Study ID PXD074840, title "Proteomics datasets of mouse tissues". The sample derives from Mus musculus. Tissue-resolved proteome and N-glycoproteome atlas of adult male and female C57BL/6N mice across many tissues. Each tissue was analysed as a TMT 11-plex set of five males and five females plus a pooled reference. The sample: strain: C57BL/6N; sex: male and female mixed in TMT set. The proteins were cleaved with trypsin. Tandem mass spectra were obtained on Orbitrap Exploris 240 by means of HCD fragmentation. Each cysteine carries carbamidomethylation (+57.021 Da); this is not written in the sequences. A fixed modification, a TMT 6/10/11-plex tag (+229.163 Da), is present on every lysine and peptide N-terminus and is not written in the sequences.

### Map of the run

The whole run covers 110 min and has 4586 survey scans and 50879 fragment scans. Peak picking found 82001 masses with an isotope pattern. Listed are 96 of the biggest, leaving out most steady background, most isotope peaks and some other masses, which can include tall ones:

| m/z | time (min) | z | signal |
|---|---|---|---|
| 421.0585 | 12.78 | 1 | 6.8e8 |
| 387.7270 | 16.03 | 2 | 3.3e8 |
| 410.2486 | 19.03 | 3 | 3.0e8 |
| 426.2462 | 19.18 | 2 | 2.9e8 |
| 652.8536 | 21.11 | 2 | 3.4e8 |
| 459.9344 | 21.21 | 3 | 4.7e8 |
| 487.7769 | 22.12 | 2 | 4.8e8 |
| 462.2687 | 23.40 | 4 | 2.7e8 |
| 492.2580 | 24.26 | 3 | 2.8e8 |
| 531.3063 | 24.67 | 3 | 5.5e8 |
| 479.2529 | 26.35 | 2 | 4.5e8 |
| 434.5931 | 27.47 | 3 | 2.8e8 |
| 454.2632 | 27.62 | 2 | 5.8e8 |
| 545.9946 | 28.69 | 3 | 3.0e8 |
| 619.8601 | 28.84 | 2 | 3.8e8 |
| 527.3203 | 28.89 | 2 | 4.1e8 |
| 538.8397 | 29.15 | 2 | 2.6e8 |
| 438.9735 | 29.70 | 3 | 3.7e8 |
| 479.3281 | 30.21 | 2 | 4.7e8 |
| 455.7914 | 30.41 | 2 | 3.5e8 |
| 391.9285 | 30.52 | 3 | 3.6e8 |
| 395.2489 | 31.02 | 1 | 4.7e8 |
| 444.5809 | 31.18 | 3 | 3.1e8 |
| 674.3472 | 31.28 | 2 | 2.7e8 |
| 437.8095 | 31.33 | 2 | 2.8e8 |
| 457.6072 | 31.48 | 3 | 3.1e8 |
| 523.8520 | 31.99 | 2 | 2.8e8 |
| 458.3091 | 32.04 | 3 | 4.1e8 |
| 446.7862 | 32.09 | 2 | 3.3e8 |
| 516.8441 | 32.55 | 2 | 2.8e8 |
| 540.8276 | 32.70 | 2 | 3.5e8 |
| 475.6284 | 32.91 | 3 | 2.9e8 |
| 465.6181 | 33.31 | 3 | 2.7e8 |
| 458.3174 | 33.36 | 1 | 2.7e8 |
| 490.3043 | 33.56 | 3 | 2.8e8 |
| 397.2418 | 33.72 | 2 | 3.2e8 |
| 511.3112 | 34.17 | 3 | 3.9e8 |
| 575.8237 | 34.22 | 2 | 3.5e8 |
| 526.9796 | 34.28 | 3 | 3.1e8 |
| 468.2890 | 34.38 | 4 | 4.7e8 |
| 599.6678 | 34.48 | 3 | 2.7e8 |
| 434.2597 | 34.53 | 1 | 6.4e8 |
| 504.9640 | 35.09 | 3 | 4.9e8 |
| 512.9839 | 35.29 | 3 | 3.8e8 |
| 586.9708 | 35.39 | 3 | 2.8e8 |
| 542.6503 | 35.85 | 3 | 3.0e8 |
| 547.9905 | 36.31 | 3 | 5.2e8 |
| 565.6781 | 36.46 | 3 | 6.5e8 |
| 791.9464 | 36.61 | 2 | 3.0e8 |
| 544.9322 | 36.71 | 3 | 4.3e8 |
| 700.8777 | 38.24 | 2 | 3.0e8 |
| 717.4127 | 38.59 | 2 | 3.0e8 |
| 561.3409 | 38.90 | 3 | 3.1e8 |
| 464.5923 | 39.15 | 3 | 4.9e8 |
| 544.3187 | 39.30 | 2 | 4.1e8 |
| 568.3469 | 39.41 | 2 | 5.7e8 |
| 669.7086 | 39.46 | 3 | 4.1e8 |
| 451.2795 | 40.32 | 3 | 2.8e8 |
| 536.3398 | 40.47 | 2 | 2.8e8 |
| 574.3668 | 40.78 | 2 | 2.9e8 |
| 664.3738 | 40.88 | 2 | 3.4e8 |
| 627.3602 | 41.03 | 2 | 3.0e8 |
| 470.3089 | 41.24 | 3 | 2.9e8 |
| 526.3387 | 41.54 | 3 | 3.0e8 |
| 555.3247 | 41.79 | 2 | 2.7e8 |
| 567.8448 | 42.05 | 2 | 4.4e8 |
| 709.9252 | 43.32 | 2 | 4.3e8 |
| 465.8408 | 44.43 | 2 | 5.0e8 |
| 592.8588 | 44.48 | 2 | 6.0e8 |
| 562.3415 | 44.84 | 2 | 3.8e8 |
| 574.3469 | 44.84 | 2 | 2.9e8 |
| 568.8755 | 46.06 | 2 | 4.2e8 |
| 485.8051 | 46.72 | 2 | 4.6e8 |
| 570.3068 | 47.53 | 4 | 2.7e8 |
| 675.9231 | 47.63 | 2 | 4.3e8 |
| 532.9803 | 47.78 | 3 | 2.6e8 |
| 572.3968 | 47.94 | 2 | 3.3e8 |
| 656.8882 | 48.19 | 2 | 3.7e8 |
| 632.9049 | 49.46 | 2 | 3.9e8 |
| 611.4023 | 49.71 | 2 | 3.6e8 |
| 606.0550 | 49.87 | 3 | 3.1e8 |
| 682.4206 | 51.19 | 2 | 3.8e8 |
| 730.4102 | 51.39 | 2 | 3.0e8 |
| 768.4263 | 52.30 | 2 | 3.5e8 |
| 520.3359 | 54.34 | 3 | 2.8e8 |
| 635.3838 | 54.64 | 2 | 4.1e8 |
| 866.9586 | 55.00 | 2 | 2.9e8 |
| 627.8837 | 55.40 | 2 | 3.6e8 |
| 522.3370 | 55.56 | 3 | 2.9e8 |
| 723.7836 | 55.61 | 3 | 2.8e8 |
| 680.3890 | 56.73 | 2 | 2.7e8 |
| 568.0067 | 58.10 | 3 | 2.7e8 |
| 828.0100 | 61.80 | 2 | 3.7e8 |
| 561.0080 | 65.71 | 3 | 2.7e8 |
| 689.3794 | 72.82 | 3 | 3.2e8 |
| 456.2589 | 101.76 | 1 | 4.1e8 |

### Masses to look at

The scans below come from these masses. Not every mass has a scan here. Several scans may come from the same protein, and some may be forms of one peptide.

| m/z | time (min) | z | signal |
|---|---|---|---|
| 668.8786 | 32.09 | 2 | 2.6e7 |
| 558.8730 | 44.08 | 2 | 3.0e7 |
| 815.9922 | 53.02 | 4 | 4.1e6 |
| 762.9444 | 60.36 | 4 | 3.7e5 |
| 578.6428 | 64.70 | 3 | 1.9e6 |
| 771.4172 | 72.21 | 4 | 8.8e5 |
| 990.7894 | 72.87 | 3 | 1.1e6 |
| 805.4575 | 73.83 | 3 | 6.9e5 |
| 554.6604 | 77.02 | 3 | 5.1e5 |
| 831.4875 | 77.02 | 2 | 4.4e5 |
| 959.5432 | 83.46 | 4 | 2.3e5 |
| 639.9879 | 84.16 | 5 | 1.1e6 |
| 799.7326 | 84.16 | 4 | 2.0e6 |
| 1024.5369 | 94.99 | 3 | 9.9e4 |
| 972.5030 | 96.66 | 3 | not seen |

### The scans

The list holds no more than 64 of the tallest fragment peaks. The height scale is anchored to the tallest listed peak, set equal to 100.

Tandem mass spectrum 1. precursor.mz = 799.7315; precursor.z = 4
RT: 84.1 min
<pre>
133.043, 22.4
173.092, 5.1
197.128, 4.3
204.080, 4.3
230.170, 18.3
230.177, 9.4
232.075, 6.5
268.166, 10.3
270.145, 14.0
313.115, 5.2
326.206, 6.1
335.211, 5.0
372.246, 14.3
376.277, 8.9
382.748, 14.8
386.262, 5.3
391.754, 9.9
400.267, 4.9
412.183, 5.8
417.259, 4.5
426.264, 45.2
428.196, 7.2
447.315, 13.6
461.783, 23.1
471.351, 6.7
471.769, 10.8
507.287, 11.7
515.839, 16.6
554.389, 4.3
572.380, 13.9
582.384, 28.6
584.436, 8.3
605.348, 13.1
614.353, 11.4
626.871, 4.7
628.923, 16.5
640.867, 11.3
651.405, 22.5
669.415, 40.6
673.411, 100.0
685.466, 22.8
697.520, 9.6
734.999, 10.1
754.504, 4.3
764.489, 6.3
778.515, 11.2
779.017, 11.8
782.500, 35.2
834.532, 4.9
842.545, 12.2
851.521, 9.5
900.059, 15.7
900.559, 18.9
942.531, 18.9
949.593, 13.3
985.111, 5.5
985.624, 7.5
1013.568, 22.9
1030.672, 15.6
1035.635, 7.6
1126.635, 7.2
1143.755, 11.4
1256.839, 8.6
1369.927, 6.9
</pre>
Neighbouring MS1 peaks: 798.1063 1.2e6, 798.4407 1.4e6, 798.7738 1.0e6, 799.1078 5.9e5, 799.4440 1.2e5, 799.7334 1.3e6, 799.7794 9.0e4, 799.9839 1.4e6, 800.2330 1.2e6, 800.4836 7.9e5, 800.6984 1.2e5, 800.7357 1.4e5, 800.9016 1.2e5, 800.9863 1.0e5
Top hit: AAPLSLCALTAVDQSVLLLKPEAK
ID confidence: 99%
Annotation:
<pre>
133.043, 22.4 (C(cam) immonium)
173.092, 5.1 (int TA)
197.128, 4.3 (unknown)
204.080, 4.3 (int CA-CO)
230.170, 18.3 (intact tag)
230.177, 9.4 (unknown)
232.075, 6.5 (int CA)
268.166, 10.3 (unknown)
270.145, 14.0 (unknown)
313.115, 5.2 (unknown)
326.206, 6.1 (unknown)
335.211, 5.0 (unknown)
372.246, 14.3 (b2)
376.277, 8.9 (y1)
382.748, 14.8 (unknown)
386.262, 5.3 (unknown)
391.754, 9.9 (unknown)
400.267, 4.9 (unknown)
412.183, 5.8 (unknown)
417.259, 4.5 (unknown)
426.264, 45.2 (unknown)
428.196, 7.2 (unknown)
447.315, 13.6 (y2)
461.783, 23.1 (unknown)
471.351, 6.7 (int LK)
471.769, 10.8 (unknown)
507.287, 11.7 (unknown)
515.839, 16.6 (y5²⁺)
554.389, 4.3 (a4)
572.380, 13.9 (y6²⁺)
582.384, 28.6 (b4)
584.436, 8.3 (int LLK)
605.348, 13.1 (unknown)
614.353, 11.4 (unknown)
626.871, 4.7 (unknown)
628.923, 16.5 (y7²⁺)
640.867, 11.3 (unknown)
651.405, 22.5 (b5-H2O)
669.415, 40.6 (b5)
673.411, 100.0 (y4)
685.466, 22.8 (y8²⁺)
697.520, 9.6 (int LLLK)
734.999, 10.1 (y9²⁺)
754.504, 4.3 (a6)
764.489, 6.3 (b6-H2O)
778.515, 11.2 (y10²⁺)
779.017, 11.8 (y10²⁺ M+1)
782.500, 35.2 (b6)
834.532, 4.9 (unknown)
842.545, 12.2 (y11²⁺)
851.521, 9.5 (unknown)
900.059, 15.7 (y12²⁺)
900.559, 18.9 (y12²⁺ M+1)
942.531, 18.9 (b7)
949.593, 13.3 (y13²⁺)
985.111, 5.5 (y14²⁺)
985.624, 7.5 (unknown)
1013.568, 22.9 (b8)
1030.672, 15.6 (y5)
1035.635, 7.6 (y15²⁺)
1126.635, 7.2 (unknown)
1143.755, 11.4 (y6)
1256.839, 8.6 (y7)
1369.927, 6.9 (y8)
</pre>

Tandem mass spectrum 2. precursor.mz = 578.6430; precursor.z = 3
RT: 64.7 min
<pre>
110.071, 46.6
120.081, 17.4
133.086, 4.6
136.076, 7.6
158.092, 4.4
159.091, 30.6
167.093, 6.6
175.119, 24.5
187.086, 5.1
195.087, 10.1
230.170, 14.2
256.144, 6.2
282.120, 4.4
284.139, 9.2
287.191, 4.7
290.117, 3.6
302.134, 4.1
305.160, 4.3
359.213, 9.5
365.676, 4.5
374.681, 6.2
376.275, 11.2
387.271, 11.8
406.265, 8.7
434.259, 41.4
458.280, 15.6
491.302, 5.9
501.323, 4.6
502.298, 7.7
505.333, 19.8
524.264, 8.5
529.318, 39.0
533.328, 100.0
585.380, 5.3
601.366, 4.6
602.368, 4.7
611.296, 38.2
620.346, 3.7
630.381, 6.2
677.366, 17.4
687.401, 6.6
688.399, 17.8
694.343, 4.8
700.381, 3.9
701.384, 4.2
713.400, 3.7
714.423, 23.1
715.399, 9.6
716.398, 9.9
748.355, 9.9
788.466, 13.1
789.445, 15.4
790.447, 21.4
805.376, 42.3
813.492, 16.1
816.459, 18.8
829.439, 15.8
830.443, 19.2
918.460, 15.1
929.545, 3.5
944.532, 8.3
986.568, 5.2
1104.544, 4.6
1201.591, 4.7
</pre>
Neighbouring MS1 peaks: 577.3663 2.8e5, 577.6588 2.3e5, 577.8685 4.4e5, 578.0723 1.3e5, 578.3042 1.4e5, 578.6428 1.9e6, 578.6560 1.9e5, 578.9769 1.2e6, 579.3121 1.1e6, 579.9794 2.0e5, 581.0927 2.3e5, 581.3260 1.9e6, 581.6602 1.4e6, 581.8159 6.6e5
Top hit: GFVPWLGHSMAFR
ID confidence: 99%
Annotation:
<pre>
110.071, 46.6 (H immonium)
120.081, 17.4 (F immonium)
133.086, 4.6 (unknown)
136.076, 7.6 (unknown)
158.092, 4.4 (y1-NH3)
159.091, 30.6 (W immonium)
167.093, 6.6 (int GH-CO)
175.119, 24.5 (y1)
187.086, 5.1 (unknown)
195.087, 10.1 (int GH)
230.170, 14.2 (intact tag)
256.144, 6.2 (int PW-CO)
282.120, 4.4 (int GHS)
284.139, 9.2 (int PW)
287.191, 4.7 (b1)
290.117, 3.6 (int SMA)
302.134, 4.1 (unknown)
305.160, 4.3 (y2-NH3)
359.213, 9.5 (unknown)
365.676, 4.5 (y6-H2O²⁺)
374.681, 6.2 (y6²⁺)
376.275, 11.2 (unknown)
387.271, 11.8 (unknown)
406.265, 8.7 (a2)
434.259, 41.4 (b2)
458.280, 15.6 (unknown)
491.302, 5.9 (unknown)
501.323, 4.6 (unknown)
502.298, 7.7 (unknown)
505.333, 19.8 (a3)
524.264, 8.5 (y4)
529.318, 39.0 (unknown)
533.328, 100.0 (b3)
585.380, 5.3 (unknown)
601.366, 4.6 (unknown)
602.368, 4.7 (unknown)
611.296, 38.2 (y5)
620.346, 3.7 (unknown)
630.381, 6.2 (b4)
677.366, 17.4 (unknown)
687.401, 6.6 (unknown)
688.399, 17.8 (unknown)
694.343, 4.8 (unknown)
700.381, 3.9 (unknown)
701.384, 4.2 (unknown)
713.400, 3.7 (unknown)
714.423, 23.1 (unknown)
715.399, 9.6 (unknown)
716.398, 9.9 (unknown)
748.355, 9.9 (y6)
788.466, 13.1 (a5)
789.445, 15.4 (unknown)
790.447, 21.4 (unknown)
805.376, 42.3 (y7)
813.492, 16.1 (unknown)
816.459, 18.8 (b5)
829.439, 15.8 (unknown)
830.443, 19.2 (unknown)
918.460, 15.1 (y8)
929.545, 3.5 (b6)
944.532, 8.3 (unknown)
986.568, 5.2 (b7)
1104.544, 4.6 (y9)
1201.591, 4.7 (y10)
</pre>
Probably co-isolated: EVAWNLTSVDLVR [z=3] - y3 387.271, b2 458.280, y4 502.298, b3 529.318, y5 601.366, y6 688.399, b4 715.399, y7 789.445, b5 829.439

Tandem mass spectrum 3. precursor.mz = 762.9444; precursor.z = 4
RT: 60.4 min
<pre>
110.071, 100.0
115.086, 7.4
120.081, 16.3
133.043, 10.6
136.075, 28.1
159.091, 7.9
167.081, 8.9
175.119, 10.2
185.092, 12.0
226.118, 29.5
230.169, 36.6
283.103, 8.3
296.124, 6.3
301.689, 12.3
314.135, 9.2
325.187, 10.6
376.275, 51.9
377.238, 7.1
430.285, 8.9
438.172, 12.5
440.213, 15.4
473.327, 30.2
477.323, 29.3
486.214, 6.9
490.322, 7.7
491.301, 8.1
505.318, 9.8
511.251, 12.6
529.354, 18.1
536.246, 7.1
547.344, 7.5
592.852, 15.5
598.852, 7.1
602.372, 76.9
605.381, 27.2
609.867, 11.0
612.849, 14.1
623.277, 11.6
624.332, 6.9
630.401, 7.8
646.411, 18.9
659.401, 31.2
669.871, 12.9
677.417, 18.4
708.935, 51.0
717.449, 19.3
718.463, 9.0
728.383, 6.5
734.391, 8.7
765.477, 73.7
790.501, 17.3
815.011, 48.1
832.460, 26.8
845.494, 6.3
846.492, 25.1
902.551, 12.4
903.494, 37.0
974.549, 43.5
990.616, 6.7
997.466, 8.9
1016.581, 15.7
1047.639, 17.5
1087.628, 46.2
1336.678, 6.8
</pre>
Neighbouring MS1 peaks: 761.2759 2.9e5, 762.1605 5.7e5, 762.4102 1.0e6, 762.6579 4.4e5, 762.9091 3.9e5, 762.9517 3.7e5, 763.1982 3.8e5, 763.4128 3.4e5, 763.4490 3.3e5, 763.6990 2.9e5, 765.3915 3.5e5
Top hit: ATAKPQYVVLVPSEVYSGVPEK
ID confidence: 90%
Annotation:
<pre>
110.071, 100.0 (unknown)
115.086, 7.4 (unknown)
120.081, 16.3 (unknown)
133.043, 10.6 (unknown)
136.075, 28.1 (Y immonium)
159.091, 7.9 (unknown)
167.081, 8.9 (unknown)
175.119, 10.2 (unknown)
185.092, 12.0 (unknown)
226.118, 29.5 (unknown)
230.169, 36.6 (intact tag)
283.103, 8.3 (unknown)
296.124, 6.3 (int PSE-H2O)
301.689, 12.3 (y3²⁺)
314.135, 9.2 (int PSE)
325.187, 10.6 (unknown)
376.275, 51.9 (y1)
377.238, 7.1 (unknown)
430.285, 8.9 (unknown)
438.172, 12.5 (unknown)
440.213, 15.4 (unknown)
473.327, 30.2 (unknown)
477.323, 29.3 (unknown)
486.214, 6.9 (unknown)
490.322, 7.7 (unknown)
491.301, 8.1 (unknown)
505.318, 9.8 (y2)
511.251, 12.6 (unknown)
529.354, 18.1 (unknown)
536.246, 7.1 (unknown)
547.344, 7.5 (unknown)
592.852, 15.5 (unknown)
598.852, 7.1 (unknown)
602.372, 76.9 (y3)
605.381, 27.2 (unknown)
609.867, 11.0 (b7²⁺)
612.849, 14.1 (unknown)
623.277, 11.6 (unknown)
624.332, 6.9 (unknown)
630.401, 7.8 (unknown)
646.411, 18.9 (unknown)
659.401, 31.2 (b8²⁺)
669.871, 12.9 (unknown)
677.417, 18.4 (unknown)
708.935, 51.0 (b9²⁺)
717.449, 19.3 (unknown)
718.463, 9.0 (unknown)
728.383, 6.5 (unknown)
734.391, 8.7 (unknown)
765.477, 73.7 (b10²⁺)
790.501, 17.3 (unknown)
815.011, 48.1 (b11²⁺)
832.460, 26.8 (unknown)
845.494, 6.3 (y6)
846.492, 25.1 (unknown)
902.551, 12.4 (unknown)
903.494, 37.0 (unknown)
974.549, 43.5 (unknown)
990.616, 6.7 (unknown)
997.466, 8.9 (unknown)
1016.581, 15.7 (unknown)
1047.639, 17.5 (unknown)
1087.628, 46.2 (unknown)
1336.678, 6.8 (unknown)
</pre>

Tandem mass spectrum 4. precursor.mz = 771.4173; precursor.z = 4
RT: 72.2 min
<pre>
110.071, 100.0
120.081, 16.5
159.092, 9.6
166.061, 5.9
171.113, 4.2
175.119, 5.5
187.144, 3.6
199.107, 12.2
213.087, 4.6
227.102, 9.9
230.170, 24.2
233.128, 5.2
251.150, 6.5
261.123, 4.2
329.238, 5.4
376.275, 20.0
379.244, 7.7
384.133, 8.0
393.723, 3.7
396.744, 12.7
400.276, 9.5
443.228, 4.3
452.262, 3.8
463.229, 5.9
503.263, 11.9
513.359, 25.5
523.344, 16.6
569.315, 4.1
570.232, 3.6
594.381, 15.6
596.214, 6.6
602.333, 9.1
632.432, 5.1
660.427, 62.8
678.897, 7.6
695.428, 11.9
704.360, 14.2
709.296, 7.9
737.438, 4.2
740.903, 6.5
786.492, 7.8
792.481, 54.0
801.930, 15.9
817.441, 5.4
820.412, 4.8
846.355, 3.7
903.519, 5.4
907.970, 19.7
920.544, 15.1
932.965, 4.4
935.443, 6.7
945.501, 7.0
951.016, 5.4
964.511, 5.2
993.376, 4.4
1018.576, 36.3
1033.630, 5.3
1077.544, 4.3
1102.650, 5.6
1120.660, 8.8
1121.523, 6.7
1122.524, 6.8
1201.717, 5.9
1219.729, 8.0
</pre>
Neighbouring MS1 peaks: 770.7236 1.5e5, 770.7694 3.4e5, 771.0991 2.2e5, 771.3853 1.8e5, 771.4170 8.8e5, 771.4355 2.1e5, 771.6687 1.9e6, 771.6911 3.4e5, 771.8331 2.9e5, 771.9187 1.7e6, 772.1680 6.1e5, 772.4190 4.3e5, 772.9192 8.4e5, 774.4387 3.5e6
Top hit: VALFPYLSVHMDPDIHPEPTAFK
ID confidence: 99%
Annotation:
<pre>
110.071, 100.0 (H immonium)
120.081, 16.5 (F immonium)
159.092, 9.6 (unknown)
166.061, 5.9 (unknown)
171.113, 4.2 (int PT-CO)
175.119, 5.5 (unknown)
187.144, 3.6 (unknown)
199.107, 12.2 (int PT)
213.087, 4.6 (int DP)
227.102, 9.9 (int PE)
230.170, 24.2 (intact tag)
233.128, 5.2 (int PY-CO)
251.150, 6.5 (int IH)
261.123, 4.2 (int PY)
329.238, 5.4 (b1)
376.275, 20.0 (y1)
379.244, 7.7 (unknown)
384.133, 8.0 (int HMD)
393.723, 3.7 (unknown)
396.744, 12.7 (y5²⁺)
400.276, 9.5 (b2)
443.228, 4.3 (unknown)
452.262, 3.8 (y6-H2O²⁺)
463.229, 5.9 (int PDIH)
503.263, 11.9 (unknown)
513.359, 25.5 (b3)
523.344, 16.6 (y2)
569.315, 4.1 (y8-H2O²⁺)
570.232, 3.6 (unknown)
594.381, 15.6 (y3)
596.214, 6.6 (unknown)
602.333, 9.1 (unknown)
632.432, 5.1 (a4)
660.427, 62.8 (b4)
678.897, 7.6 (b10²⁺)
695.428, 11.9 (y4)
704.360, 14.2 (unknown)
709.296, 7.9 (unknown)
737.438, 4.2 (unknown)
740.903, 6.5 (y11²⁺)
786.492, 7.8 (unknown)
792.481, 54.0 (y5)
801.930, 15.9 (b12²⁺)
817.441, 5.4 (unknown)
820.412, 4.8 (unknown)
846.355, 3.7 (unknown)
903.519, 5.4 (y6-H2O)
907.970, 19.7 (b14²⁺)
920.544, 15.1 (b6)
932.965, 4.4 (unknown)
935.443, 6.7 (unknown)
945.501, 7.0 (unknown)
951.016, 5.4 (unknown)
964.511, 5.2 (b15²⁺)
993.376, 4.4 (unknown)
1018.576, 36.3 (y7)
1033.630, 5.3 (b7)
1077.544, 4.3 (unknown)
1102.650, 5.6 (b8-H2O)
1120.660, 8.8 (b8)
1121.523, 6.7 (unknown)
1122.524, 6.8 (unknown)
1201.717, 5.9 (b9-H2O)
1219.729, 8.0 (b9)
</pre>

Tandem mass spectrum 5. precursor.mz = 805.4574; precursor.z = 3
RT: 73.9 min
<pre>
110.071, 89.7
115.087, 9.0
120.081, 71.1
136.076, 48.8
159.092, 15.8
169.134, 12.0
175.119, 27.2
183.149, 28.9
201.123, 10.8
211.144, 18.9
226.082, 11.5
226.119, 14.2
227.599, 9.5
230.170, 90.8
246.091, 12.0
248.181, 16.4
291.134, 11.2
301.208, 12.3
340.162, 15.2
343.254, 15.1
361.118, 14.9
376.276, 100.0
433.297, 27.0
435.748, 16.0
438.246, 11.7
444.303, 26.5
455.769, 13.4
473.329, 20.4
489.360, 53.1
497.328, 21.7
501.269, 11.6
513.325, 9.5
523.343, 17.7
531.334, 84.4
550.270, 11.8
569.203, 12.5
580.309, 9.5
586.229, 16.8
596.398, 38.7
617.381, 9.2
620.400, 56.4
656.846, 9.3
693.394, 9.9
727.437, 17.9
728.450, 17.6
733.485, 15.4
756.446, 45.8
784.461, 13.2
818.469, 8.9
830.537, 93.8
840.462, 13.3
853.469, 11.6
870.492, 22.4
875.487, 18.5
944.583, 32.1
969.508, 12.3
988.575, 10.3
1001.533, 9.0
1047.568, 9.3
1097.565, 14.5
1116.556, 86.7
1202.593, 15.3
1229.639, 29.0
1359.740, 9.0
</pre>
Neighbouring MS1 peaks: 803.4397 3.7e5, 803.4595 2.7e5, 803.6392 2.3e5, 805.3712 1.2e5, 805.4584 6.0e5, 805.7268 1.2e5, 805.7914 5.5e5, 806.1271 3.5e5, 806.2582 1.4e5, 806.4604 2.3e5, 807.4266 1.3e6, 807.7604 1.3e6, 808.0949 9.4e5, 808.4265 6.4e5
Top hit: TISPQNMDILQNPLMIK
ID confidence: 98%
Annotation:
<pre>
110.071, 89.7 (unknown)
115.087, 9.0 (unknown)
120.081, 71.1 (unknown)
136.076, 48.8 (unknown)
159.092, 15.8 (unknown)
169.134, 12.0 (unknown)
175.119, 27.2 (unknown)
183.149, 28.9 (int PL-CO)
201.123, 10.8 (int IS)
211.144, 18.9 (int PL)
226.082, 11.5 (unknown)
226.119, 14.2 (int PQ)
227.599, 9.5 (unknown)
230.170, 90.8 (intact tag)
246.091, 12.0 (int NM)
248.181, 16.4 (unknown)
291.134, 11.2 (unknown)
301.208, 12.3 (unknown)
340.162, 15.2 (int PQN)
343.254, 15.1 (unknown)
361.118, 14.9 (int NMD)
376.276, 100.0 (y1)
433.297, 27.0 (unknown)
435.748, 16.0 (unknown)
438.246, 11.7 (unknown)
444.303, 26.5 (b2)
455.769, 13.4 (unknown)
473.329, 20.4 (unknown)
489.360, 53.1 (y2)
497.328, 21.7 (unknown)
501.269, 11.6 (unknown)
513.325, 9.5 (b3-H2O)
523.343, 17.7 (unknown)
531.334, 84.4 (b3)
550.270, 11.8 (unknown)
569.203, 12.5 (unknown)
580.309, 9.5 (unknown)
586.229, 16.8 (int PQNMD)
596.398, 38.7 (unknown)
617.381, 9.2 (unknown)
620.400, 56.4 (y3)
656.846, 9.3 (unknown)
693.394, 9.9 (unknown)
727.437, 17.9 (unknown)
728.450, 17.6 (a5)
733.485, 15.4 (y4)
756.446, 45.8 (b5)
784.461, 13.2 (unknown)
818.469, 8.9 (unknown)
830.537, 93.8 (y5)
840.462, 13.3 (unknown)
853.469, 11.6 (b6-NH3)
870.492, 22.4 (b6)
875.487, 18.5 (unknown)
944.583, 32.1 (y6)
969.508, 12.3 (unknown)
988.575, 10.3 (unknown)
1001.533, 9.0 (b7)
1047.568, 9.3 (unknown)
1097.565, 14.5 (unknown)
1116.556, 86.7 (b8)
1202.593, 15.3 (unknown)
1229.639, 29.0 (b9)
1359.740, 9.0 (unknown)
</pre>

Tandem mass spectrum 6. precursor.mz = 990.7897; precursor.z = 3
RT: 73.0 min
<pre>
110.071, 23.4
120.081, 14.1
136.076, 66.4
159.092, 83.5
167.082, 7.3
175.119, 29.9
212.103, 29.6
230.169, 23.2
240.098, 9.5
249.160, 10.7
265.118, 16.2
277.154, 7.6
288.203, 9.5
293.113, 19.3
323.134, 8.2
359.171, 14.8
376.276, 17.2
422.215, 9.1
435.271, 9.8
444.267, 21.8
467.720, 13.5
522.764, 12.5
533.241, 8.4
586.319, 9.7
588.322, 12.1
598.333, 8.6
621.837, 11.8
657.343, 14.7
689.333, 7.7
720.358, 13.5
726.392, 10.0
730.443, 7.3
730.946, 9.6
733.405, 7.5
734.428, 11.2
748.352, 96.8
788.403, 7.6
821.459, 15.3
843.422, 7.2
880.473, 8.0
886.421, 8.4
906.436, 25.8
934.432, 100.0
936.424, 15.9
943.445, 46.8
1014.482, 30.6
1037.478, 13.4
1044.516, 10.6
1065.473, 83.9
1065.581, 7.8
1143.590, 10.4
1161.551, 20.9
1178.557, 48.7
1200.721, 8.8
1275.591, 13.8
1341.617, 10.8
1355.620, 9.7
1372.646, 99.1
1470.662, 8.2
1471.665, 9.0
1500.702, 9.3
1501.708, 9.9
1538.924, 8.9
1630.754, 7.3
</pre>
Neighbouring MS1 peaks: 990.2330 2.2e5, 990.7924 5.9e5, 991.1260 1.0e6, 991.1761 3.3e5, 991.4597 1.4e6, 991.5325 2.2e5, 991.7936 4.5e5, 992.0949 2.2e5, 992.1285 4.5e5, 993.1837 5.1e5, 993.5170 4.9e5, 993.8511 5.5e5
Top hit: VDSGCWMLYEQPNFAGCQYFLR
ID confidence: 99%
Annotation:
<pre>
110.071, 23.4 (unknown)
120.081, 14.1 (F immonium)
136.076, 66.4 (Y immonium)
159.092, 83.5 (W immonium)
167.082, 7.3 (unknown)
175.119, 29.9 (y1)
212.103, 29.6 (int PN)
230.169, 23.2 (intact tag)
240.098, 9.5 (unknown)
249.160, 10.7 (int LY-CO)
265.118, 16.2 (int YE-CO)
277.154, 7.6 (int LY)
288.203, 9.5 (y2)
293.113, 19.3 (int YE)
323.134, 8.2 (unknown)
359.171, 14.8 (int PNF)
376.276, 17.2 (unknown)
422.215, 9.1 (unknown)
435.271, 9.8 (y3)
444.267, 21.8 (b2)
467.720, 13.5 (unknown)
522.764, 12.5 (unknown)
533.241, 8.4 (unknown)
586.319, 9.7 (unknown)
588.322, 12.1 (b4)
598.333, 8.6 (y4)
621.837, 11.8 (unknown)
657.343, 14.7 (unknown)
689.333, 7.7 (unknown)
720.358, 13.5 (a5)
726.392, 10.0 (y5)
730.443, 7.3 (unknown)
730.946, 9.6 (unknown)
733.405, 7.5 (unknown)
734.428, 11.2 (unknown)
748.352, 96.8 (b5)
788.403, 7.6 (unknown)
821.459, 15.3 (unknown)
843.422, 7.2 (unknown)
880.473, 8.0 (unknown)
886.421, 8.4 (y6)
906.436, 25.8 (a6)
934.432, 100.0 (b6)
936.424, 15.9 (unknown)
943.445, 46.8 (y7)
1014.482, 30.6 (y8)
1037.478, 13.4 (a7)
1044.516, 10.6 (unknown)
1065.473, 83.9 (b7)
1065.581, 7.8 (unknown)
1143.590, 10.4 (unknown)
1161.551, 20.9 (y9)
1178.557, 48.7 (b8)
1200.721, 8.8 (unknown)
1275.591, 13.8 (y10)
1341.617, 10.8 (b9)
1355.620, 9.7 (y11-NH3)
1372.646, 99.1 (y11)
1470.662, 8.2 (b10)
1471.665, 9.0 (b10 M+1)
1500.702, 9.3 (y12)
1501.708, 9.9 (y12 M+1)
1538.924, 8.9 (unknown)
1630.754, 7.3 (unknown)
</pre>

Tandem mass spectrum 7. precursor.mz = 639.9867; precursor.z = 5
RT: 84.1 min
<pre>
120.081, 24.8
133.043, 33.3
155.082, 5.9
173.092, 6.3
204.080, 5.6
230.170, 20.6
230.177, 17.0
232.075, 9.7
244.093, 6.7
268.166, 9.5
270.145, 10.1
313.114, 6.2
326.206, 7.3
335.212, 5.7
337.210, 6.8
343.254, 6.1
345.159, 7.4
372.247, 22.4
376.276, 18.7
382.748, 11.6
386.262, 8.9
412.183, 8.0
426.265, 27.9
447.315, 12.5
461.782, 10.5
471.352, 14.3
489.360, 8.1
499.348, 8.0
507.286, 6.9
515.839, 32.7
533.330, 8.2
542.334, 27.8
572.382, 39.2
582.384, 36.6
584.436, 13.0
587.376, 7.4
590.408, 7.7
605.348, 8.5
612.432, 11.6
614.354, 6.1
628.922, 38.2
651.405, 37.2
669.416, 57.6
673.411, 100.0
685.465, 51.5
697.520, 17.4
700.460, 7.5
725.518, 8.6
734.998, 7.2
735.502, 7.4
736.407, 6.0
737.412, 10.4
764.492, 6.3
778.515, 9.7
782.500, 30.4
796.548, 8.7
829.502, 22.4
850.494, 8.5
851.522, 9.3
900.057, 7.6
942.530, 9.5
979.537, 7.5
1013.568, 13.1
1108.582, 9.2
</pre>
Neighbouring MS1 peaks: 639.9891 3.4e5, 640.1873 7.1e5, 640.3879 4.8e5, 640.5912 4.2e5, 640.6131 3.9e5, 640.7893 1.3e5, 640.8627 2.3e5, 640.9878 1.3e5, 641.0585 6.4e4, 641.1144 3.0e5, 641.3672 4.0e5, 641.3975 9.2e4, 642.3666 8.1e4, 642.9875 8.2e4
Same neutral mass as scan 1, at another charge and at about the same time. Shared peaks include scan 1's y4, y5²⁺, y6²⁺, y7²⁺, y8²⁺, y9²⁺, y10²⁺ and y12²⁺.
Top hit: AAPLSLCALTAVDQSVLLLKPEAK
ID confidence: 99%
Annotation:
<pre>
120.081, 24.8 (unknown)
133.043, 33.3 (C(cam) immonium)
155.082, 5.9 (int TA-H2O)
173.092, 6.3 (int TA)
204.080, 5.6 (int CA-CO)
230.170, 20.6 (intact tag)
230.177, 17.0 (unknown)
232.075, 9.7 (int CA)
244.093, 6.7 (int DQ)
268.166, 9.5 (unknown)
270.145, 10.1 (unknown)
313.114, 6.2 (unknown)
326.206, 7.3 (unknown)
335.212, 5.7 (unknown)
337.210, 6.8 (y4²⁺)
343.254, 6.1 (unknown)
345.159, 7.4 (int LCA)
372.247, 22.4 (b2)
376.276, 18.7 (y1)
382.748, 11.6 (unknown)
386.262, 8.9 (unknown)
412.183, 8.0 (unknown)
426.265, 27.9 (unknown)
447.315, 12.5 (y2)
461.782, 10.5 (unknown)
471.352, 14.3 (int LK)
489.360, 8.1 (unknown)
499.348, 8.0 (unknown)
507.286, 6.9 (unknown)
515.839, 32.7 (y5²⁺)
533.330, 8.2 (unknown)
542.334, 27.8 (unknown)
572.382, 39.2 (y6²⁺)
582.384, 36.6 (b4)
584.436, 13.0 (int LLK)
587.376, 7.4 (unknown)
590.408, 7.7 (unknown)
605.348, 8.5 (unknown)
612.432, 11.6 (unknown)
614.354, 6.1 (unknown)
628.922, 38.2 (y7²⁺)
651.405, 37.2 (b5-H2O)
669.416, 57.6 (b5)
673.411, 100.0 (y4)
685.465, 51.5 (y8²⁺)
697.520, 17.4 (int LLLK)
700.460, 7.5 (unknown)
725.518, 8.6 (unknown)
734.998, 7.2 (y9²⁺)
735.502, 7.4 (y9²⁺ M+1)
736.407, 6.0 (unknown)
737.412, 10.4 (unknown)
764.492, 6.3 (b6-H2O)
778.515, 9.7 (y10²⁺)
782.500, 30.4 (b6)
796.548, 8.7 (unknown)
829.502, 22.4 (unknown)
850.494, 8.5 (unknown)
851.522, 9.3 (unknown)
900.057, 7.6 (y12²⁺)
942.530, 9.5 (b7)
979.537, 7.5 (unknown)
1013.568, 13.1 (b8)
1108.582, 9.2 (unknown)
</pre>
Probably co-isolated: IPFLEFSCPGVPPGLETLK [z=4] - y2 489.360, b3 587.376, y3 590.408, b4 700.460, b5 829.502

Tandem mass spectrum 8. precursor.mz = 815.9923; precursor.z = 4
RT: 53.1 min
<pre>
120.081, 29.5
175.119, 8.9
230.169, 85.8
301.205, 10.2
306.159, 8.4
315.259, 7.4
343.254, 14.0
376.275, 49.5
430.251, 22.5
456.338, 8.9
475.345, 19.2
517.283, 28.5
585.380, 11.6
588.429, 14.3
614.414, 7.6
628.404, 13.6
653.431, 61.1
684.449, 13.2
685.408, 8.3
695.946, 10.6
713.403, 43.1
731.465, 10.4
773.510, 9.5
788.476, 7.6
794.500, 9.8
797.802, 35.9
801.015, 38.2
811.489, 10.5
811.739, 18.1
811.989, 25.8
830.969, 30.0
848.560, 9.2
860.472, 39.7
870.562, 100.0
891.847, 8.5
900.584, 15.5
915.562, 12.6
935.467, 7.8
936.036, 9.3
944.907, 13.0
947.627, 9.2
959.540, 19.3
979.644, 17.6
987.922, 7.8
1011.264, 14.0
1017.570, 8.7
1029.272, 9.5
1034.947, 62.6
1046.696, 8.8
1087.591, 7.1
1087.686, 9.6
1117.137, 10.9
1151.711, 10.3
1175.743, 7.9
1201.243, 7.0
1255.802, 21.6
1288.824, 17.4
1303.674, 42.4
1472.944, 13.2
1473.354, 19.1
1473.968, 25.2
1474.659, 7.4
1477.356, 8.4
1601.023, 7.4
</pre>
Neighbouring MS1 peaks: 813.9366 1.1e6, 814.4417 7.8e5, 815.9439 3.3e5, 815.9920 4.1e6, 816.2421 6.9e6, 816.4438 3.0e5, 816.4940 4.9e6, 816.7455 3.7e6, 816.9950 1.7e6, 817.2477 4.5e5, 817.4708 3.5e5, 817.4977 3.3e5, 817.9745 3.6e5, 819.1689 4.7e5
Top hit: AESPVFVQTDKPIYKPGQIVK
ID confidence: 99%
Annotation:
<pre>
120.081, 29.5 (F immonium)
175.119, 8.9 (unknown)
230.169, 85.8 (intact tag)
301.205, 10.2 (b1)
306.159, 8.4 (unknown)
315.259, 7.4 (unknown)
343.254, 14.0 (unknown)
376.275, 49.5 (y1)
430.251, 22.5 (b2)
456.338, 8.9 (unknown)
475.345, 19.2 (y2)
517.283, 28.5 (b3)
585.380, 11.6 (unknown)
588.429, 14.3 (y3)
614.414, 7.6 (y7²⁺)
628.404, 13.6 (unknown)
653.431, 61.1 (y11³⁺)
684.449, 13.2 (unknown)
685.408, 8.3 (a5)
695.946, 10.6 (y8²⁺)
713.403, 43.1 (b5)
731.465, 10.4 (int KPIY)
773.510, 9.5 (y5)
788.476, 7.6 (unknown)
794.500, 9.8 (unknown)
797.802, 35.9 (b15³⁺)
801.015, 38.2 (y10²⁺)
811.489, 10.5 (prec-H2O⁴⁺)
811.739, 18.1 (prec-NH3⁴⁺)
811.989, 25.8 (prec-NH3⁴⁺ M+1)
830.969, 30.0 (b11²⁺)
848.560, 9.2 (unknown)
860.472, 39.7 (b6)
870.562, 100.0 (y6)
891.847, 8.5 (b18³⁺)
900.584, 15.5 (unknown)
915.562, 12.6 (y18³⁺)
935.467, 7.8 (unknown)
936.036, 9.3 (b13²⁺)
944.907, 13.0 (unknown)
947.627, 9.2 (unknown)
959.540, 19.3 (b7)
979.644, 17.6 (y11²⁺)
987.922, 7.8 (unknown)
1011.264, 14.0 (unknown)
1017.570, 8.7 (b14²⁺)
1029.272, 9.5 (unknown)
1034.947, 62.6 (unknown)
1046.696, 8.8 (unknown)
1087.591, 7.1 (b8)
1087.686, 9.6 (y13²⁺)
1117.137, 10.9 (unknown)
1151.711, 10.3 (y14²⁺)
1175.743, 7.9 (unknown)
1201.243, 7.0 (y15²⁺)
1255.802, 21.6 (unknown)
1288.824, 17.4 (unknown)
1303.674, 42.4 (b10)
1472.944, 13.2 (unknown)
1473.354, 19.1 (unknown)
1473.968, 25.2 (unknown)
1474.659, 7.4 (unknown)
1477.356, 8.4 (unknown)
1601.023, 7.4 (y10)
</pre>
Probably co-isolated: ILEVVKDK [z=2] - b2 456.338, b3 585.380, b4 684.449, y3 848.560, y4 947.627, y5 1046.696, y6 1175.743, b7 1255.802, y7 1288.824

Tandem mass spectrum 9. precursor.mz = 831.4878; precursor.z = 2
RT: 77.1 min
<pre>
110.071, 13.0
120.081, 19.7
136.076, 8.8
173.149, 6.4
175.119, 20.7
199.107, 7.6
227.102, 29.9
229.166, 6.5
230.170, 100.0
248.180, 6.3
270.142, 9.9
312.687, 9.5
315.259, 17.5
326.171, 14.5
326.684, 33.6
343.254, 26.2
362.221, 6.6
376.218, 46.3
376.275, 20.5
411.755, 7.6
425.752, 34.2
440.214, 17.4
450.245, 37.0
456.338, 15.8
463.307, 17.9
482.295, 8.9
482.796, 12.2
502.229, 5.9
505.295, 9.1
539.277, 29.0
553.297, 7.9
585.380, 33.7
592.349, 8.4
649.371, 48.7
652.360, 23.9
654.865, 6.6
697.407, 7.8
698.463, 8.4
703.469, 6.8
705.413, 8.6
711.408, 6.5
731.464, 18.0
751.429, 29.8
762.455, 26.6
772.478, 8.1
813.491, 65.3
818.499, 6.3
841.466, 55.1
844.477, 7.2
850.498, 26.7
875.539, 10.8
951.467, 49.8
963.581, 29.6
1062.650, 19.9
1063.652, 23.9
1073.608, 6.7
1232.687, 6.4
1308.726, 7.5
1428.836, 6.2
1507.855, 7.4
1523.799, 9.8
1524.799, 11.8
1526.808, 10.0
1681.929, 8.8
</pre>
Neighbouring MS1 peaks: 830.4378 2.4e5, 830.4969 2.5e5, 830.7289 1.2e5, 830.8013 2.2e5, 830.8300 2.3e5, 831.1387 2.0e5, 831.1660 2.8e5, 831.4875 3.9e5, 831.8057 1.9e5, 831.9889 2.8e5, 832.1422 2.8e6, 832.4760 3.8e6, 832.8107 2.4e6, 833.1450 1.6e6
Top hit: AGFLSLFGYTK
ID confidence: 90%
Annotation:
<pre>
110.071, 13.0 (unknown)
120.081, 19.7 (F immonium)
136.076, 8.8 (Y immonium)
173.149, 6.4 (unknown)
175.119, 20.7 (unknown)
199.107, 7.6 (unknown)
227.102, 29.9 (unknown)
229.166, 6.5 (unknown)
230.170, 100.0 (intact tag)
248.180, 6.3 (unknown)
270.142, 9.9 (unknown)
312.687, 9.5 (unknown)
315.259, 17.5 (unknown)
326.171, 14.5 (unknown)
326.684, 33.6 (unknown)
343.254, 26.2 (unknown)
362.221, 6.6 (unknown)
376.218, 46.3 (unknown)
376.275, 20.5 (y1)
411.755, 7.6 (unknown)
425.752, 34.2 (unknown)
440.214, 17.4 (unknown)
450.245, 37.0 (unknown)
456.338, 15.8 (unknown)
463.307, 17.9 (unknown)
482.295, 8.9 (unknown)
482.796, 12.2 (unknown)
502.229, 5.9 (unknown)
505.295, 9.1 (b3)
539.277, 29.0 (unknown)
553.297, 7.9 (unknown)
585.380, 33.7 (unknown)
592.349, 8.4 (unknown)
649.371, 48.7 (unknown)
652.360, 23.9 (unknown)
654.865, 6.6 (unknown)
697.407, 7.8 (y4)
698.463, 8.4 (unknown)
703.469, 6.8 (unknown)
705.413, 8.6 (b5)
711.408, 6.5 (unknown)
731.464, 18.0 (unknown)
751.429, 29.8 (unknown)
762.455, 26.6 (unknown)
772.478, 8.1 (unknown)
813.491, 65.3 (unknown)
818.499, 6.3 (b6)
841.466, 55.1 (unknown)
844.477, 7.2 (y5)
850.498, 26.7 (unknown)
875.539, 10.8 (unknown)
951.467, 49.8 (unknown)
963.581, 29.6 (unknown)
1062.650, 19.9 (unknown)
1063.652, 23.9 (unknown)
1073.608, 6.7 (unknown)
1232.687, 6.4 (unknown)
1308.726, 7.5 (unknown)
1428.836, 6.2 (unknown)
1507.855, 7.4 (unknown)
1523.799, 9.8 (unknown)
1524.799, 11.8 (unknown)
1526.808, 10.0 (unknown)
1681.929, 8.8 (unknown)
</pre>
Probably co-isolated: GHDIVVLVPEVNLLLGESK [z=3] - y2 463.307, b3 539.277, y3 592.349, y4 649.371, b4 652.360, b5 751.429, y5 762.455, b6 850.498, y6 875.539, b7 963.581, b8 1062.650

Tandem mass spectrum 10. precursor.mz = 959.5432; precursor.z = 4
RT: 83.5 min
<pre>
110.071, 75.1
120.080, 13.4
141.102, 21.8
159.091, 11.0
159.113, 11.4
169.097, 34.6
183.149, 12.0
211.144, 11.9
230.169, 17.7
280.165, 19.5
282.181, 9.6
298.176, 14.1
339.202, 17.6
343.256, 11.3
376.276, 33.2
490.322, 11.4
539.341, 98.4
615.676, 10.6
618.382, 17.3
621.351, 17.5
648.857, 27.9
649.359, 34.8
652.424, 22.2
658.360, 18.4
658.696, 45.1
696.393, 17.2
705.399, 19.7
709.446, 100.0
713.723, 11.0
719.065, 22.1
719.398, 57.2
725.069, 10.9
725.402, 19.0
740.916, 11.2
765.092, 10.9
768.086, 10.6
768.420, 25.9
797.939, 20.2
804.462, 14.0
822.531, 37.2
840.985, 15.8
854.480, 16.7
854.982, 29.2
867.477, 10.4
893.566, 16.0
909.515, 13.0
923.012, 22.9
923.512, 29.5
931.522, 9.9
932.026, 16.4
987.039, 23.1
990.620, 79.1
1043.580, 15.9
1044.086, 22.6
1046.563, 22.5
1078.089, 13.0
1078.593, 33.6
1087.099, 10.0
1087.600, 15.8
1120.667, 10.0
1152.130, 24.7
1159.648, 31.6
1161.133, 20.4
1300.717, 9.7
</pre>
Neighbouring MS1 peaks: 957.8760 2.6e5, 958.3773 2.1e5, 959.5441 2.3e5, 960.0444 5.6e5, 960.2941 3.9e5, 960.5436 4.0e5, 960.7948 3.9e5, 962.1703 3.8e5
Top hit: IFQWQNIHLAGGLHQLSFPLSVEPALGIYK
ID confidence: 99%
Annotation:
<pre>
110.071, 75.1 (H immonium)
120.080, 13.4 (F immonium)
141.102, 21.8 (int PA-CO)
159.091, 11.0 (W immonium)
159.113, 11.4 (unknown)
169.097, 34.6 (int PA)
183.149, 12.0 (int PL-CO)
211.144, 11.9 (int PL)
230.169, 17.7 (intact tag)
280.165, 19.5 (int PLS-H2O)
282.181, 9.6 (int PAL)
298.176, 14.1 (int PLS)
339.202, 17.6 (int PALG)
343.256, 11.3 (b1)
376.276, 33.2 (y1)
490.322, 11.4 (b2)
539.341, 98.4 (y2)
615.676, 10.6 (b14³⁺)
618.382, 17.3 (b3)
621.351, 17.5 (unknown)
648.857, 27.9 (b8²⁺)
649.359, 34.8 (b8²⁺ M+1)
652.424, 22.2 (y3)
658.360, 18.4 (b15³⁺)
658.696, 45.1 (unknown)
696.393, 17.2 (b9-H2O²⁺)
705.399, 19.7 (b9²⁺)
709.446, 100.0 (y4)
713.723, 11.0 (unknown)
719.065, 22.1 (unknown)
719.398, 57.2 (unknown)
725.069, 10.9 (b17³⁺)
725.402, 19.0 (b17³⁺ M+1)
740.916, 11.2 (b10²⁺)
765.092, 10.9 (unknown)
768.086, 10.6 (unknown)
768.420, 25.9 (unknown)
797.939, 20.2 (b12²⁺)
804.462, 14.0 (b4)
822.531, 37.2 (y5)
840.985, 15.8 (unknown)
854.480, 16.7 (b13²⁺)
854.982, 29.2 (b13²⁺ M+1)
867.477, 10.4 (unknown)
893.566, 16.0 (y6)
909.515, 13.0 (unknown)
923.012, 22.9 (b14²⁺)
923.512, 29.5 (b14²⁺ M+1)
931.522, 9.9 (unknown)
932.026, 16.4 (unknown)
987.039, 23.1 (b15²⁺)
990.620, 79.1 (y7)
1043.580, 15.9 (b16²⁺)
1044.086, 22.6 (b16²⁺ M+1)
1046.563, 22.5 (b6)
1078.089, 13.0 (b17-H2O²⁺)
1078.593, 33.6 (b17-NH3²⁺)
1087.099, 10.0 (b17²⁺)
1087.600, 15.8 (b17²⁺ M+1)
1120.667, 10.0 (unknown)
1152.130, 24.7 (b18-NH3²⁺)
1159.648, 31.6 (b7)
1161.133, 20.4 (unknown)
1300.717, 9.7 (unknown)
</pre>

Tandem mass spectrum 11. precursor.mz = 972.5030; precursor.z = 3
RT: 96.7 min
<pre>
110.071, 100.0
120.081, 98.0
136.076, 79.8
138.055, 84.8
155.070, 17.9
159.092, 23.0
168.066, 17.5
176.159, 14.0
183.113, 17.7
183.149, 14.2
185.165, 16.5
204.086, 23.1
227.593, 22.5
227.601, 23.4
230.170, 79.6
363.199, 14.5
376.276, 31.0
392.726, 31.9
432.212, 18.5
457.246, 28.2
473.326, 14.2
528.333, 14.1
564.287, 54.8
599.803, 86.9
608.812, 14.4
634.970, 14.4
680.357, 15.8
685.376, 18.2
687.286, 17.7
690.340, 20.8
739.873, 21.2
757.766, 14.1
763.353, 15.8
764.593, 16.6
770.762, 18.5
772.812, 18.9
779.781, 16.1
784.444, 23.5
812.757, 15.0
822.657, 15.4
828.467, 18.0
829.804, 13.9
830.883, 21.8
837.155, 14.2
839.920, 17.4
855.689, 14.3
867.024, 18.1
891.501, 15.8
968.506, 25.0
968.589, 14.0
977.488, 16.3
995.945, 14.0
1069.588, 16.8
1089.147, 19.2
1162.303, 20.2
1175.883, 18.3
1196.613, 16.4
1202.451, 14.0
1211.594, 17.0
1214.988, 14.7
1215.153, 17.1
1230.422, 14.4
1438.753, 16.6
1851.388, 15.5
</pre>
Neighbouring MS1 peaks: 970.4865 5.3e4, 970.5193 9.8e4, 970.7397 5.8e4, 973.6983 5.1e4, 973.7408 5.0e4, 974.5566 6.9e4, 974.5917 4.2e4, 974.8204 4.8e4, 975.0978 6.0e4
Top hit: APSAEVEMTAYVLLAYLTSESSRPT
ID confidence: 60%
Annotation:
<pre>
110.071, 100.0 (unknown)
120.081, 98.0 (unknown)
136.076, 79.8 (Y immonium)
138.055, 84.8 (unknown)
155.070, 17.9 (unknown)
159.092, 23.0 (unknown)
168.066, 17.5 (unknown)
176.159, 14.0 (unknown)
183.113, 17.7 (unknown)
183.149, 14.2 (unknown)
185.165, 16.5 (unknown)
204.086, 23.1 (unknown)
227.593, 22.5 (unknown)
227.601, 23.4 (unknown)
230.170, 79.6 (intact tag)
363.199, 14.5 (unknown)
376.276, 31.0 (unknown)
392.726, 31.9 (unknown)
432.212, 18.5 (unknown)
457.246, 28.2 (unknown)
473.326, 14.2 (unknown)
528.333, 14.1 (unknown)
564.287, 54.8 (unknown)
599.803, 86.9 (unknown)
608.812, 14.4 (unknown)
634.970, 14.4 (unknown)
680.357, 15.8 (unknown)
685.376, 18.2 (b5)
687.286, 17.7 (unknown)
690.340, 20.8 (unknown)
739.873, 21.2 (unknown)
757.766, 14.1 (unknown)
763.353, 15.8 (y7)
764.593, 16.6 (unknown)
770.762, 18.5 (unknown)
772.812, 18.9 (unknown)
779.781, 16.1 (unknown)
784.444, 23.5 (b6)
812.757, 15.0 (unknown)
822.657, 15.4 (unknown)
828.467, 18.0 (unknown)
829.804, 13.9 (unknown)
830.883, 21.8 (unknown)
837.155, 14.2 (unknown)
839.920, 17.4 (unknown)
855.689, 14.3 (unknown)
867.024, 18.1 (unknown)
891.501, 15.8 (unknown)
968.506, 25.0 (unknown)
968.589, 14.0 (unknown)
977.488, 16.3 (y9)
995.945, 14.0 (unknown)
1069.588, 16.8 (unknown)
1089.147, 19.2 (unknown)
1162.303, 20.2 (unknown)
1175.883, 18.3 (unknown)
1196.613, 16.4 (unknown)
1202.451, 14.0 (unknown)
1211.594, 17.0 (y11)
1214.988, 14.7 (unknown)
1215.153, 17.1 (unknown)
1230.422, 14.4 (unknown)
1438.753, 16.6 (unknown)
1851.388, 15.5 (unknown)
</pre>

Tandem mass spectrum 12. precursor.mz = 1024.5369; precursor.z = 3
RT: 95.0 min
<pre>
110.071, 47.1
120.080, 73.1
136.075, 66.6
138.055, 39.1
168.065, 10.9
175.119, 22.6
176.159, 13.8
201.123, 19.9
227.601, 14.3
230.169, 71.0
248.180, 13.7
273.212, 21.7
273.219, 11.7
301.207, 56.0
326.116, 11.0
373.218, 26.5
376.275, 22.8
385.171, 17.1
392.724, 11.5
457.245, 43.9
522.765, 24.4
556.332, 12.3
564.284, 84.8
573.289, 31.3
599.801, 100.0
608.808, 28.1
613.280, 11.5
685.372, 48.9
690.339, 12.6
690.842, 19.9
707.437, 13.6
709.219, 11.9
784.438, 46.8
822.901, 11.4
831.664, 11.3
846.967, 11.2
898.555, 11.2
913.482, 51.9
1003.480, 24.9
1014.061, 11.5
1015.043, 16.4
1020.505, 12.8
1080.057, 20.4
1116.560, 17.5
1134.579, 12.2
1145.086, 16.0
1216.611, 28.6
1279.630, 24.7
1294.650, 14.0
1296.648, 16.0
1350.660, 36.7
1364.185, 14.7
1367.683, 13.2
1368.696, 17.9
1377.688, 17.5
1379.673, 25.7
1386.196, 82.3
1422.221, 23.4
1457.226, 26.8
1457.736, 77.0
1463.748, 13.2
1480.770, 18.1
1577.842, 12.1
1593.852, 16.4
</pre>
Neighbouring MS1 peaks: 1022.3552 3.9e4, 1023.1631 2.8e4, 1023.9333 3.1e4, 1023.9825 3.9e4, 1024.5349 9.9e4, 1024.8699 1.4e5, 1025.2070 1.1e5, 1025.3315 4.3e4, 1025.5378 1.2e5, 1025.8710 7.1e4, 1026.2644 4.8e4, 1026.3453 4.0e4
Top hit: APSAEVEMTAYVLLAYLTSESSRPTR
ID confidence: 99%
Annotation:
<pre>
110.071, 47.1 (unknown)
120.080, 73.1 (unknown)
136.075, 66.6 (Y immonium)
138.055, 39.1 (unknown)
168.065, 10.9 (unknown)
175.119, 22.6 (y1)
176.159, 13.8 (unknown)
201.123, 19.9 (unknown)
227.601, 14.3 (unknown)
230.169, 71.0 (intact tag)
248.180, 13.7 (unknown)
273.212, 21.7 (a1)
273.219, 11.7 (unknown)
301.207, 56.0 (b1)
326.116, 11.0 (unknown)
373.218, 26.5 (y3)
376.275, 22.8 (unknown)
385.171, 17.1 (int PSAE)
392.724, 11.5 (unknown)
457.245, 43.9 (unknown)
522.765, 24.4 (unknown)
556.332, 12.3 (b4)
564.284, 84.8 (unknown)
573.289, 31.3 (unknown)
599.801, 100.0 (unknown)
608.808, 28.1 (unknown)
613.280, 11.5 (int PSAEVE)
685.372, 48.9 (b5)
690.339, 12.6 (unknown)
690.842, 19.9 (unknown)
707.437, 13.6 (unknown)
709.219, 11.9 (unknown)
784.438, 46.8 (b6)
822.901, 11.4 (unknown)
831.664, 11.3 (unknown)
846.967, 11.2 (y15²⁺)
898.555, 11.2 (unknown)
913.482, 51.9 (b7)
1003.480, 24.9 (y9-NH3)
1014.061, 11.5 (unknown)
1015.043, 16.4 (unknown)
1020.505, 12.8 (y9)
1080.057, 20.4 (y19²⁺)
1116.560, 17.5 (y10-NH3)
1134.579, 12.2 (unknown)
1145.086, 16.0 (unknown)
1216.611, 28.6 (b10)
1279.630, 24.7 (y11-NH3)
1294.650, 14.0 (unknown)
1296.648, 16.0 (y11)
1350.660, 36.7 (y12-NH3)
1364.185, 14.7 (unknown)
1367.683, 13.2 (y12)
1368.696, 17.9 (y12 M+1)
1377.688, 17.5 (y25-NH3²⁺)
1379.673, 25.7 (b11)
1386.196, 82.3 (y25²⁺)
1422.221, 23.4 (unknown)
1457.226, 26.8 (unknown)
1457.736, 77.0 (unknown)
1463.748, 13.2 (y13-NH3)
1480.770, 18.1 (y13)
1577.842, 12.1 (unknown)
1593.852, 16.4 (y14)
</pre>

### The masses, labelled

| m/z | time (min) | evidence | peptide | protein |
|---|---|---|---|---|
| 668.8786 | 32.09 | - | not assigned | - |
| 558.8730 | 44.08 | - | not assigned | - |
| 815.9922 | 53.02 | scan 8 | AESPVFVQTDKPIYKPGQIVK | Pzp |
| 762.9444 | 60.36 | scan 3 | ATAKPQYVVLVPSEVYSGVPEK | Pzp |
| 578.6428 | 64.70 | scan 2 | GFVPWLGHSMAFR | Cyp8b1 |
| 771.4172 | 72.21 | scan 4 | VALFPYLSVHMDPDIHPEPTAFK | Cyp8b1 |
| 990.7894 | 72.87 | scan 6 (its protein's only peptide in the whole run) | VDSGCWMLYEQPNFAGCQYFLR | Crygf (or a close relative) (rests on one peptide) |
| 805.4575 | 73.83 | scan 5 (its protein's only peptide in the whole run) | TISPQNMDILQNPLMIK | Naga (rests on one peptide) |
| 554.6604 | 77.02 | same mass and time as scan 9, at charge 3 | AGFLSLFGYTK | Cyp8b1 |
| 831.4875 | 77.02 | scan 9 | AGFLSLFGYTK | Cyp8b1 |
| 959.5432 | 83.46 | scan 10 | IFQWQNIHLAGGLHQLSFPLSVEPALGIYK | Pzp |
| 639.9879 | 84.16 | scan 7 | AAPLSLCALTAVDQSVLLLKPEAK | Pzp |
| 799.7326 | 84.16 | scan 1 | AAPLSLCALTAVDQSVLLLKPEAK | Pzp |
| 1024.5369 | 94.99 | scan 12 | APSAEVEMTAYVLLAYLTSESSRPTR | Pzp |
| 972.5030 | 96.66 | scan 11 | APSAEVEMTAYVLLAYLTSESSRPT (uncertain) | Pzp, if the peptide is right |

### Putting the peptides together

- Scans 1, 3, 7, 8, 10 and 12: 5 peptides of Pregnancy zone protein (Pzp, Q61838). These scans cover residues 25-46, 123-143, 173-202, 588-611 and 1214-1239 of its 1495 residues. Scan 11 may belong here too.
- Scans 2, 4 and 9: 3 peptides of 7-alpha-hydroxycholest-4-en-3-one 12-alpha-hydroxylase (Cyp8b1, O88962). These scans cover residues 37-49, 179-189 and 381-403 of its 500 residues.